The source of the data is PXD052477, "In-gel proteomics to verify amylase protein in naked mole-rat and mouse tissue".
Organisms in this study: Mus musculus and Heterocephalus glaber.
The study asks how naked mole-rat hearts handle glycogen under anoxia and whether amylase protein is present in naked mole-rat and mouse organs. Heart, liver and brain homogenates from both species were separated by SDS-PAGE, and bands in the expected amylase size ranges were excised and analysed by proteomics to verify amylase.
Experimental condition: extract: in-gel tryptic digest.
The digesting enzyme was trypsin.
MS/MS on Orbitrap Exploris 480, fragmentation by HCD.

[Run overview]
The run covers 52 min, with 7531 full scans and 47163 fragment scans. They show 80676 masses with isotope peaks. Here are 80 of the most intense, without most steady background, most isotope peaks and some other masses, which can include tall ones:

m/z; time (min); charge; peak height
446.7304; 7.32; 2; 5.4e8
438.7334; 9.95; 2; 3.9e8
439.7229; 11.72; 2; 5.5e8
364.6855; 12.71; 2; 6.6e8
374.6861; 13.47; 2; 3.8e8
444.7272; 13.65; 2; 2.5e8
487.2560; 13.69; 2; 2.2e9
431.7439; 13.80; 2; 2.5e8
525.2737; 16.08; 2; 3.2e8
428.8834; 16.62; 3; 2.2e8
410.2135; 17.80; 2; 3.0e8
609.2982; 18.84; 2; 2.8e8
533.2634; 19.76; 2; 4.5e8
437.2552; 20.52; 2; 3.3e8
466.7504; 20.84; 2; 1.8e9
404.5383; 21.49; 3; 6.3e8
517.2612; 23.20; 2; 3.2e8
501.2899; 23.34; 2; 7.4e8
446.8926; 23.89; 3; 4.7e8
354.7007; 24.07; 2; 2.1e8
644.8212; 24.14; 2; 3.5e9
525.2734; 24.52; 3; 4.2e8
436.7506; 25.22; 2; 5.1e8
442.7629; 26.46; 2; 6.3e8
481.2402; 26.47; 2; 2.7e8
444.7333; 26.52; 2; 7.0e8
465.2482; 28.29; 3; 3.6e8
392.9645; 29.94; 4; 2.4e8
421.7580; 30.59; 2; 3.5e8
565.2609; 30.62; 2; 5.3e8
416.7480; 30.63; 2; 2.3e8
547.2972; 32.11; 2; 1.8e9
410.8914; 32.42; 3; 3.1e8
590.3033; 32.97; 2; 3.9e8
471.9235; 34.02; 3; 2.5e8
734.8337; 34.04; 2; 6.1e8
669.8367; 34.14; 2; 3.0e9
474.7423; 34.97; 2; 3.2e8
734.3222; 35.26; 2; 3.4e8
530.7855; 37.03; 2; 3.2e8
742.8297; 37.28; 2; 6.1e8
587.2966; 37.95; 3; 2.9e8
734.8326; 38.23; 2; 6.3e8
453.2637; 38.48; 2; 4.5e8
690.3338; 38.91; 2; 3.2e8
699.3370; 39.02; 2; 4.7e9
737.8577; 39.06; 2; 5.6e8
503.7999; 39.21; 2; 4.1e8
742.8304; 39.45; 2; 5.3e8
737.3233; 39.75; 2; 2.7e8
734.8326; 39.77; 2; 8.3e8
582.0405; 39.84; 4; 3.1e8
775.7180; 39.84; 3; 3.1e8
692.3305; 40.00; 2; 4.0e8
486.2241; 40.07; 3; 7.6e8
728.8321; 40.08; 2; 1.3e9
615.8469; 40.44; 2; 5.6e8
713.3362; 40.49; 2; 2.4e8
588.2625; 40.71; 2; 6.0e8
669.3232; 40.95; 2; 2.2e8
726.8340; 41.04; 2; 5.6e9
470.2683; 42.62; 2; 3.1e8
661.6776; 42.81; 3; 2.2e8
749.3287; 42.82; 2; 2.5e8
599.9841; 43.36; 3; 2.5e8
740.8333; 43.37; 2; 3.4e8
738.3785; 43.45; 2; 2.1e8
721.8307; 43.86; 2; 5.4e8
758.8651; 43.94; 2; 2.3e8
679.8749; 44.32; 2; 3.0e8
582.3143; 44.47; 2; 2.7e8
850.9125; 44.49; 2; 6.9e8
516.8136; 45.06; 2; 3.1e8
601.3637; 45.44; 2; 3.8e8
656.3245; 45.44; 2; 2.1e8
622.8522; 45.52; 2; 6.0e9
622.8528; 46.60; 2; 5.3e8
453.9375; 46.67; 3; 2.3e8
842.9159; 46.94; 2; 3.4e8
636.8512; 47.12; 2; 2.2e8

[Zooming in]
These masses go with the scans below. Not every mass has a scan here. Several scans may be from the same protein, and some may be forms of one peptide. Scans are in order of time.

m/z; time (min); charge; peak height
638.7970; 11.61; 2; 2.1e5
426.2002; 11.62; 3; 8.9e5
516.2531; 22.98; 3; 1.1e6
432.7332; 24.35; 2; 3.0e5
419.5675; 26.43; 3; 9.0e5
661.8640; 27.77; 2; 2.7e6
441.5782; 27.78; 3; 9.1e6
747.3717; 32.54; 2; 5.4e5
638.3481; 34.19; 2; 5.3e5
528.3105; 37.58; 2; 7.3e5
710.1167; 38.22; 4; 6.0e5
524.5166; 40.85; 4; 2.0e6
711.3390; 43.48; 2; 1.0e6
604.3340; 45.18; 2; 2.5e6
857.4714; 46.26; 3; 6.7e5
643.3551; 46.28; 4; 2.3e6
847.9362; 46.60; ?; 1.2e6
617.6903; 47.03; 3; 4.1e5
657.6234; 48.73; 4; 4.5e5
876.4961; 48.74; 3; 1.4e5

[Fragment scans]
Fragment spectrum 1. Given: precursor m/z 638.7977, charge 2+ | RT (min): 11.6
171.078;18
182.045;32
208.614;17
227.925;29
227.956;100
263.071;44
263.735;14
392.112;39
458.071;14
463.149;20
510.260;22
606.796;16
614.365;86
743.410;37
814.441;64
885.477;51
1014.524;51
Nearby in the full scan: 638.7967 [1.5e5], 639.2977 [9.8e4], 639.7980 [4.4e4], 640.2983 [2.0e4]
Rank 1: DM(ox)EAAEPVRDK 99%
What each peak is:
- b2, 263.07
- b3, 392.11
- b4, 463.15
- prec-CH4SO++, 606.80
- y5, 614.37
- y6, 743.41
- y7, 814.44
- y8, 885.48
- y9, 1014.52

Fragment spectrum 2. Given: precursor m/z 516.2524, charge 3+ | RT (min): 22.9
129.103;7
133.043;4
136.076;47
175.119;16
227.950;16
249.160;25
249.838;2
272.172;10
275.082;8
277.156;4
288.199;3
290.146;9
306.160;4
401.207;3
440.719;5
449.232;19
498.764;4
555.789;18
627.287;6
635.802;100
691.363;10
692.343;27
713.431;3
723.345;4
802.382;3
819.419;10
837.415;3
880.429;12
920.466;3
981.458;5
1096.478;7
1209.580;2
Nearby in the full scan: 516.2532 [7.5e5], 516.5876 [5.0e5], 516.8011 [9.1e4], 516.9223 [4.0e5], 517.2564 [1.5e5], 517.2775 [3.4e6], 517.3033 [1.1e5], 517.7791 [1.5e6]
Rank 1: YLC(cam)NVPQRPEDR 99%
What each peak is:
- imm C(cam), 133.04
- imm Y, 136.08
- y1, 175.12
- a2, 249.16
- int C(cam)N, 275.08
- b2, 277.16
- y2, 290.15
- y7-NH3++, 440.72
- y7++, 449.23
- y8++, 498.76
- y9++, 555.79
- y10-NH3++, 627.29
- y10++, 635.80
- y11++, 692.34
- int PQRPED, 723.35
- y7-NH3, 880.43

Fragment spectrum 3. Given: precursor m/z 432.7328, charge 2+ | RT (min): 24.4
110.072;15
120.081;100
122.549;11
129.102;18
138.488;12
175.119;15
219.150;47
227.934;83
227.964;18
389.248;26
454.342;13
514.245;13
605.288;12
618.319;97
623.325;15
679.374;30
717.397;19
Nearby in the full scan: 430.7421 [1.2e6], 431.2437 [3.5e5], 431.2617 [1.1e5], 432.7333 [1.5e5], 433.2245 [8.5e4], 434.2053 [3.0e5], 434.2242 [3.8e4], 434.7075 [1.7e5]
Rank 1: FVNDTLR 85%
What each peak is:
- imm F, 120.08
- y1, 175.12
- a2, 219.15
- y3, 389.25
- y5, 618.32
- y6, 717.40

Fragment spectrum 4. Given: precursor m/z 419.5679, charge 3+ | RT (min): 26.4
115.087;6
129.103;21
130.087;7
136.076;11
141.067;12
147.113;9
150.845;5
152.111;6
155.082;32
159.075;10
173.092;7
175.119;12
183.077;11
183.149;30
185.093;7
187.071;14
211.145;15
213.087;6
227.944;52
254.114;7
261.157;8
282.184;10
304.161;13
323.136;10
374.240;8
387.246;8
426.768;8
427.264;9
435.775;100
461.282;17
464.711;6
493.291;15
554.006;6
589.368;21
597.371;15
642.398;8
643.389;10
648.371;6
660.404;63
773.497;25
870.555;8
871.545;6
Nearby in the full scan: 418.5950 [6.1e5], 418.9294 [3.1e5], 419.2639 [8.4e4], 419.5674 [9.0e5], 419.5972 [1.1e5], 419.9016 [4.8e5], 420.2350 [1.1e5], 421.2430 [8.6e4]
Rank 1: EAADPLASKLNK 99%
What each peak is:
- y1-H2O, 129.10
- y1-NH3, 130.09
- int AS-H2O, 141.07
- y1, 147.11
- int AS, 159.08
- a2, 173.09
- b2-H2O, 183.08
- int PL-CO, 183.15
- int DP-CO, 185.09
- int AD, 187.07
- int PL, 211.15
- int DP, 213.09
- b3-H2O, 254.11
- y2, 261.16
- int PLA, 282.18
- y3, 374.24
- y7++, 387.25
- y8-H2O++, 426.77
- y8-NH3++, 427.26
- y8++, 435.78
- y9++, 493.29
- y5, 589.37
- y6-H2O, 642.40
- y6-NH3, 643.39
- y6, 660.40
- y7, 773.50
- y8, 870.56

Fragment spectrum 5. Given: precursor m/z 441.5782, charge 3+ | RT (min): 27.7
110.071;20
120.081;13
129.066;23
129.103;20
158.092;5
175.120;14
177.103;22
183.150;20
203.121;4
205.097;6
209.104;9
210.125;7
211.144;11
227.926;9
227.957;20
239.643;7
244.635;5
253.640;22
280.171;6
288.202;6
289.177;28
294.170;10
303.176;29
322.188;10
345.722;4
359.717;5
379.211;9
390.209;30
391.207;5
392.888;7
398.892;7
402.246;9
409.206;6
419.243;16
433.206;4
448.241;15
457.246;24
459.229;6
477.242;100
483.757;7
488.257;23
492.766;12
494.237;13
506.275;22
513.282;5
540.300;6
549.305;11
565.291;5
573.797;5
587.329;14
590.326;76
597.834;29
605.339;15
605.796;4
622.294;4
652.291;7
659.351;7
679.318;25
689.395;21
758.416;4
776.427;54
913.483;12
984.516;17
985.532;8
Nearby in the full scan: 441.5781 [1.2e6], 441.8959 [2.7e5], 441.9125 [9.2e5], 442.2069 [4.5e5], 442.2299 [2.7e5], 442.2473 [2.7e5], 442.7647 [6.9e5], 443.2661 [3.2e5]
Rank 1: GAPLAHSVLSSGAR 99%
What each peak is:
- imm H, 110.07
- b2, 129.07
- y1-NH3, 158.09
- y1, 175.12
- int PL-CO, 183.15
- int AH, 209.10
- int PL, 211.14
- y3, 303.18
- int LAH, 322.19
- y4, 390.21
- y12+++, 398.89
- int PLAH, 419.24
- y9-H2O++, 448.24
- y9++, 457.25
- y5-H2O, 459.23
- y5, 477.24
- y10-H2O++, 483.76
- y10++, 492.77
- int PLAHS, 506.28
- y11-H2O++, 540.30
- y11++, 549.31
- y6, 590.33
- y12++, 597.83
- int PLAHSV, 605.34
- y7, 689.40
- y8-H2O, 758.42
- y8, 776.43
- y9, 913.48
- y10, 984.52

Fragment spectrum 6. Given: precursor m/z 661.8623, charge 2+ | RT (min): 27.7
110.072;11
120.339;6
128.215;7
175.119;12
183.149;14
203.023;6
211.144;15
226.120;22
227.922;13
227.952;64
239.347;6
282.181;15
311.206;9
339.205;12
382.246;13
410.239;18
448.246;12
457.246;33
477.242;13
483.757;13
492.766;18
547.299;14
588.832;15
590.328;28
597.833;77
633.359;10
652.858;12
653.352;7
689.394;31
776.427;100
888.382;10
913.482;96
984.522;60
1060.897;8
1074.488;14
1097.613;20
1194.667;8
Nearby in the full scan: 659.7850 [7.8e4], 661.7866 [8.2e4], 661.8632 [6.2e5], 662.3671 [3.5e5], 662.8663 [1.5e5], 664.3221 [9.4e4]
The same neutral mass as scan 5, at another charge and at about the same time. Shared peaks include that scan's y6, y7, y8, y9, y9++, y10, y10++ and y12++.
Rank 1: GAPLAHSVLSSGAR 99%
What each peak is:
- imm H, 110.07
- y1, 175.12
- int PL-CO, 183.15
- int PL, 211.14
- b3, 226.12
- int APL, 282.18
- a4, 311.21
- b4, 339.21
- a5, 382.25
- b5, 410.24
- y9-H2O++, 448.25
- y9++, 457.25
- y5, 477.24
- y10-H2O++, 483.76
- y10++, 492.77
- b6, 547.30
- y12-H2O++, 588.83
- y6, 590.33
- y12++, 597.83
- y13++, 633.36
- prec-H2O++, 652.86
- prec-NH3++, 653.35
- y7, 689.39
- y8, 776.43
- y9, 913.48
- y10, 984.52
- y11, 1097.61
- y12, 1194.67

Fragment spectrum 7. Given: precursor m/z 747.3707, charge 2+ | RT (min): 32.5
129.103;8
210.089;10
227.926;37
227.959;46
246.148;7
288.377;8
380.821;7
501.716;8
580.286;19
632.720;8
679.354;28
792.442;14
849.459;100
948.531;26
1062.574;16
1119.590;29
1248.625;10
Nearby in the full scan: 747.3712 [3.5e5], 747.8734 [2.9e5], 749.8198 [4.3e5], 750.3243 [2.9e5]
Rank 1: GSTEGNVGLVNYAGR 99%
What each peak is:
- y5, 580.29
- y6, 679.35
- y7, 792.44
- y8, 849.46
- y9, 948.53
- y10, 1062.57
- y11, 1119.59
- y12, 1248.63

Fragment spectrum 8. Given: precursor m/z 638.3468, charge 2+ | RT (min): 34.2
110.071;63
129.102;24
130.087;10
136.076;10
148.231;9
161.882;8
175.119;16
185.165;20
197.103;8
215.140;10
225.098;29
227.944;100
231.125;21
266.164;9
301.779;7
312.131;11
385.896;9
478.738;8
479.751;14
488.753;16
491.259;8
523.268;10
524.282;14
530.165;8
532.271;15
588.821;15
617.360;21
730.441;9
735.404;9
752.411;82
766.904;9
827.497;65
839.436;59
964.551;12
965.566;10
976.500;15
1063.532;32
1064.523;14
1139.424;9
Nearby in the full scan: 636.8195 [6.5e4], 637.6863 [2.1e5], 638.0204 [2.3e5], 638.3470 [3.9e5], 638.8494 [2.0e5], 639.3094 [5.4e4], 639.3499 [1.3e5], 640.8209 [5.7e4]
Rank 1: VLSHSPFIGYR 98%
What each peak is:
- imm H, 110.07
- imm Y, 136.08
- y1, 175.12
- a2, 185.17
- int SH-CO, 197.10
- int SH, 225.10
- int SHS, 312.13
- y8-H2O++, 479.75
- y8++, 488.75
- y4-NH3, 491.26
- y9-H2O++, 523.27
- b5, 524.28
- y9++, 532.27
- y6, 752.41
- y7, 839.44
- y8, 976.50
- y9, 1063.53
Another precursor seems to contribute: KHLEINPDHPIVETLR/3 at m/z 637.69, with b2 266.16, y5 617.36, y6 730.44, y7 827.50, y8 964.55

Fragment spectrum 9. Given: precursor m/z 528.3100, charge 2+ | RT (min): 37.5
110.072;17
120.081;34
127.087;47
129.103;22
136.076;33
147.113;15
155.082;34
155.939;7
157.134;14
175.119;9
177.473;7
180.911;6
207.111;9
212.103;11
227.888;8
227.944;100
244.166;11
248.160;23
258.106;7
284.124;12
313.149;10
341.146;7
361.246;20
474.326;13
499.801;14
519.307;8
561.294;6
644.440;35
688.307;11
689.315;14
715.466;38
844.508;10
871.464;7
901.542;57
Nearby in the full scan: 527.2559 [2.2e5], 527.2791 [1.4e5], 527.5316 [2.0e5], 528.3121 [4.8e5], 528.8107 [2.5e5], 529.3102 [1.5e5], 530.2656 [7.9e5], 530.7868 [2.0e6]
Rank 1: GPGEAGLLLTK 99%
What each peak is:
- a2, 127.09
- y1-H2O, 129.10
- y1, 147.11
- b2, 155.08
- b3, 212.10
- y2, 248.16
- int GEA, 258.11
- int PGE, 284.12
- a4, 313.15
- b4, 341.15
- y3, 361.25
- y4, 474.33
- y10++, 499.80
- prec-H2O++, 519.31
- y6, 644.44
- y7, 715.47
- y8, 844.51
- y9, 901.54

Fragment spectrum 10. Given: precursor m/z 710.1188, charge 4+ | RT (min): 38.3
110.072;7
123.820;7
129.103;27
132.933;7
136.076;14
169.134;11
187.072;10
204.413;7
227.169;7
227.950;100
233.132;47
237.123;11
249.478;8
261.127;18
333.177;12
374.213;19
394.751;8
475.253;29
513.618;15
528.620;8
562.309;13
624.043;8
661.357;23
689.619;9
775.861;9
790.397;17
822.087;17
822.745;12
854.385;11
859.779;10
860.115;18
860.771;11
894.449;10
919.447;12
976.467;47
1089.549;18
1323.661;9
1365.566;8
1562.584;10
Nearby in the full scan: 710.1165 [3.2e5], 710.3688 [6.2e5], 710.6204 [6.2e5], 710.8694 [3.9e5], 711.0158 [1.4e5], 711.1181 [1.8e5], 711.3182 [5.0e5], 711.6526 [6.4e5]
Rank 1: M(ox)LISAIKEKYPSHSFIGEESVAAGEK 90%
What each peak is:
- imm H, 110.07
- y1-H2O, 129.10
- imm Y, 136.08
- int GE, 187.07
- a2, 233.13
- b2, 261.13
- y3, 333.18
- b3, 374.21
- y5, 475.25
- y7, 661.36
- y8, 790.40
- y23+++, 822.09
- y24+++, 859.78
- y24+++ iso1, 860.12
- y9, 919.45
- y10, 976.47
- y11, 1089.55
- y13, 1323.66

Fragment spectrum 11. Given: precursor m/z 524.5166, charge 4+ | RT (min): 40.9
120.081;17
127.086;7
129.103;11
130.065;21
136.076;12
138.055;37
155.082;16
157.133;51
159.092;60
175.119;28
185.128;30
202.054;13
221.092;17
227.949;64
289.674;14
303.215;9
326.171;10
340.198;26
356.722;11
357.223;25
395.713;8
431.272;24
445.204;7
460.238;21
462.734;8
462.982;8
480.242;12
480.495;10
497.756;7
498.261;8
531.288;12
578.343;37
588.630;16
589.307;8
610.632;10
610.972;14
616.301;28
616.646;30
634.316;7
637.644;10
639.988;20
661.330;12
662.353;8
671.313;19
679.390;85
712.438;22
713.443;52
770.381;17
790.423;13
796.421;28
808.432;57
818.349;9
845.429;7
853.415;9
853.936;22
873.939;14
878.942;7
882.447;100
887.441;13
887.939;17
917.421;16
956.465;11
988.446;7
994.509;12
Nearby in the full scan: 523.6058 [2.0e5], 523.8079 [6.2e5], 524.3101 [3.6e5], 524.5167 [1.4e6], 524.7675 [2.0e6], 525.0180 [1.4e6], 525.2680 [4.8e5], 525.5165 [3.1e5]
Rank 1: LAM(ox)GN(deam)GLRGDVWETFQKR 98%
What each peak is:
- imm F, 120.08
- a2, 157.13
- imm W, 159.09
- y1, 175.12
- b2, 185.13
- y4++, 289.67
- y2, 303.22
- y5++, 340.20
- y6-H2O++, 395.71
- y3, 431.27
- y7++, 497.76
- y7++ iso1, 498.26
- y13+++, 531.29
- y4, 578.34
- y15+++, 588.63
- y16+++, 637.64
- y17+++, 661.33
- y5, 679.39
- y6-H2O, 790.42
- y13++, 796.42
- y6, 808.43
- y14-NH3++, 845.43
- y14++, 853.94
- y15-NH3++, 873.94
- y15++, 882.45
- b9, 887.44
- y7, 994.51

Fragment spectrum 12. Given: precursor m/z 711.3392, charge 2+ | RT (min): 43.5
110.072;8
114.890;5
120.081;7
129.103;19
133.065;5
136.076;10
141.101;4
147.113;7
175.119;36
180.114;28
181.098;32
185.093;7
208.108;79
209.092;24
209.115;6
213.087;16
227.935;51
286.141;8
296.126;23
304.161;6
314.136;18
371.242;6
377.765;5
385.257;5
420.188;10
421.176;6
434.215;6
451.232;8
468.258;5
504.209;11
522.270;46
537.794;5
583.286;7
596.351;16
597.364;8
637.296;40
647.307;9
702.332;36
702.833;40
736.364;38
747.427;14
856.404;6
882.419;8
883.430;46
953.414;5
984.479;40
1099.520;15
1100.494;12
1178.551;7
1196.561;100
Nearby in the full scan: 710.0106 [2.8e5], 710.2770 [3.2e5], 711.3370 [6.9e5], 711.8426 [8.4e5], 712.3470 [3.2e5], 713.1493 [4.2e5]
Rank 1: QPPDTFVDAFER 99%
What each peak is:
- imm F, 120.08
- y1, 175.12
- int PD-CO, 185.09
- b2-H2O, 208.11
- b2-NH3, 209.09
- int PD, 213.09
- int VDA, 286.14
- int PDT-H2O, 296.13
- y2, 304.16
- int PDT, 314.14
- b4-H2O, 420.19
- b4-NH3, 421.18
- y3, 451.23
- y4, 522.27
- y5, 637.30
- y11++, 647.31
- prec-H2O++, 702.33
- prec-NH3++, 702.83
- y6, 736.36
- y7, 883.43
- y8, 984.48
- y9, 1099.52
- b10-H2O, 1100.49
- y10-H2O, 1178.55
- y10, 1196.56

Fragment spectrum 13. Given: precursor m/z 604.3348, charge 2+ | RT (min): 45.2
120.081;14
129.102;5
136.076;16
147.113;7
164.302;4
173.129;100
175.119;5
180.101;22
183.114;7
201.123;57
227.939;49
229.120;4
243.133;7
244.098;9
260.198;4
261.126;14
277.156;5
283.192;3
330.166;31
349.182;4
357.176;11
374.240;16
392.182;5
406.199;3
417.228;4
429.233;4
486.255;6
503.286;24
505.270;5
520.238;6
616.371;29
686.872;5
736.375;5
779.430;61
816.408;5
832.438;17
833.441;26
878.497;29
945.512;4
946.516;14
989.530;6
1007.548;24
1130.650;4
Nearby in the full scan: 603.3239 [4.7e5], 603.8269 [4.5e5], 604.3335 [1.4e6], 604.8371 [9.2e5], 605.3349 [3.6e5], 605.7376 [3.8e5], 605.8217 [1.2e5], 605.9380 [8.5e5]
Rank 1: SLEVLYQVEK 95%
What each peak is:
- y1-H2O, 129.10
- imm Y, 136.08
- y1, 147.11
- a2, 173.13
- b2-H2O, 183.11
- b2, 201.12
- int EV, 229.12
- int LE, 243.13
- int LY, 277.16
- b3, 330.17
- int QVE, 357.18
- b4, 429.23
- y4-NH3, 486.26
- y4, 503.29
- int EVLY, 505.27
- int YQVE, 520.24
- y6, 779.43
- b7-NH3, 816.41
- b7, 833.44
- y7, 878.50
- y8-H2O, 989.53
- y8, 1007.55

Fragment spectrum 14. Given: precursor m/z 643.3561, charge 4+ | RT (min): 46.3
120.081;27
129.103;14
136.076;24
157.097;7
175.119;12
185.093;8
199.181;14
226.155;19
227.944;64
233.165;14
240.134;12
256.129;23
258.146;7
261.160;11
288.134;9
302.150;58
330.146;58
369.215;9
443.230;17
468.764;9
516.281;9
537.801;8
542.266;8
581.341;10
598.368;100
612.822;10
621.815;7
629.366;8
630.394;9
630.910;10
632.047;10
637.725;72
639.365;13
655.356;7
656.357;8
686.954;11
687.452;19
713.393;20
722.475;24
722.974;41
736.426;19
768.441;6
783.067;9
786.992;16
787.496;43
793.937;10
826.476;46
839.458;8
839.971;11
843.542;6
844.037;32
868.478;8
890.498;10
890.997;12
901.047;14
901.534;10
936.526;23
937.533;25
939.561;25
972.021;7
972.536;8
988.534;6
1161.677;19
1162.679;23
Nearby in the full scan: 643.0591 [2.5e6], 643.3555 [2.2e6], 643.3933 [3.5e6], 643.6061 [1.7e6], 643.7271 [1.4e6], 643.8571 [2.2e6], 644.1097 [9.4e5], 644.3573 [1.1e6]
Rank 1: SPALFIYTSGTTGLPKPAILTHER 99%
What each peak is:
- imm F, 120.08
- imm Y, 136.08
- a2, 157.10
- y1, 175.12
- b2, 185.09
- b3, 256.13
- b4, 369.22
- y8++, 468.76
- b5, 516.28
- y4, 542.27
- y10++, 581.34
- b6, 629.37
- y5, 655.36
- y6, 768.44
- y8, 936.53
- y8 iso1, 937.53
- y10, 1161.68
- y10 iso1, 1162.68

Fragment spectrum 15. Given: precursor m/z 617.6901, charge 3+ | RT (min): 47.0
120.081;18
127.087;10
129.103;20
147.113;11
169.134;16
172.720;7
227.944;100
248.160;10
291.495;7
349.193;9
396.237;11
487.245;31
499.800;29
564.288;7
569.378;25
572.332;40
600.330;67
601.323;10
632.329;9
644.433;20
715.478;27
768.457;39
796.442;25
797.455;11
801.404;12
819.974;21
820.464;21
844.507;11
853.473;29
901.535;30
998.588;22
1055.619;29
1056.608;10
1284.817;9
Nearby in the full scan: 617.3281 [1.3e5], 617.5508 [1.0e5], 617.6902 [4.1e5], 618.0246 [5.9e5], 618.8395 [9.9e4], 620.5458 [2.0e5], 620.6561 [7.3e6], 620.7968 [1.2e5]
Relative to scan 9, this peptide measures about 795.44 Da heavier. Shared peaks include that scan's y1, y2, y6, y7, y8, y9 and y10++.
Rank 1: RGLC(cam)IPVGPGEAGLLLTK 99%
What each peak is:
- y1-H2O, 129.10
- y1, 147.11
- y2, 248.16
- b6++, 349.19
- b4, 487.25
- y10++, 499.80
- a5, 572.33
- b5, 600.33
- y6, 644.43
- y7, 715.48
- a7, 768.46
- b7, 796.44
- y8, 844.51
- b8, 853.47
- y9, 901.54
- y10, 998.59
- y11, 1055.62

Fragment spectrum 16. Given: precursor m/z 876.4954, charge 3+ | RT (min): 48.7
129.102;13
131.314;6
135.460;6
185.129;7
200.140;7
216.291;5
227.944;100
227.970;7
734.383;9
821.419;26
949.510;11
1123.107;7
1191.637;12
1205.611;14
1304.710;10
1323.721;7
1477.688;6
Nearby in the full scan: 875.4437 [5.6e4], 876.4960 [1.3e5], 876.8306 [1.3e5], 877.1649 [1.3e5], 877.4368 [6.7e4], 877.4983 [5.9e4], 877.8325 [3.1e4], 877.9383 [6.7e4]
Rank 1: IAAKLDVSPISDIIEIKSPDTFVR 90%
What each peak is:
- b2, 185.13
- y6, 734.38
- y7, 821.42
- y8, 949.51
- y10, 1191.64
- y11, 1304.71

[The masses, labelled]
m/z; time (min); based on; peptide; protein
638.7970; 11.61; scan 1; DM(ox)EAAEPVRDK; Slc27a5
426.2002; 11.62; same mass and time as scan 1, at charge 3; DM(ox)EAAEPVRDK; Slc27a5
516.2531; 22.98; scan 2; YLC(cam)NVPQRPEDR; Slc27a5
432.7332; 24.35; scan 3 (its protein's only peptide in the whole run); FVNDTLR; Cwc15 (rests on one peptide)
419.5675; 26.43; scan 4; EAADPLASKLNK; Copb1
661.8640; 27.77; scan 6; GAPLAHSVLSSGAR; Slc27a5
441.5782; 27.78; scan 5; GAPLAHSVLSSGAR; Slc27a5
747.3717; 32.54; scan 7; GSTEGNVGLVNYAGR; Slc27a5
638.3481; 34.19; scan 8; VLSHSPFIGYR; Slc27a5
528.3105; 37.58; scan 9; GPGEAGLLLTK; Slc27a5
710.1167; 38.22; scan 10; M(ox)LISAIKEKYPSHSFIGEESVAAGEK; Inositol-1-monophosphatase (G5BAK3)
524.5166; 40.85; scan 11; LAM(ox)GN(deam)GLRGDVWETFQKR; Slc27a5
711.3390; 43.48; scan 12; QPPDTFVDAFER; Slc27a5
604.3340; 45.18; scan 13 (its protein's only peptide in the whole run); SLEVLYQVEK; Cfap54 (rests on one peptide)
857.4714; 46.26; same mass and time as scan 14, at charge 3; SPALFIYTSGTTGLPKPAILTHER; Slc27a5
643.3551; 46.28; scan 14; SPALFIYTSGTTGLPKPAILTHER; Slc27a5
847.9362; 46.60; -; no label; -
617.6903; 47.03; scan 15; RGLC(cam)IPVGPGEAGLLLTK; Slc27a5
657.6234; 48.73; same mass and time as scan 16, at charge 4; IAAKLDVSPISDIIEIKSPDTFVR; ETFA
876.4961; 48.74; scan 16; IAAKLDVSPISDIIEIKSPDTFVR; ETFA

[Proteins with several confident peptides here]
- Scans 1, 2, 5, 6, 7, 8, 9, 11, 12, 14 and 15: 10 peptides of long-chain-fatty-acid--CoA ligase (Slc27a5, G5B3G7, Heterocephalus glaber). These scans cover residues 111-122, 210-223, 288-311, 388-399, 405-422, 433-447 and 470-509 of its 690 residues.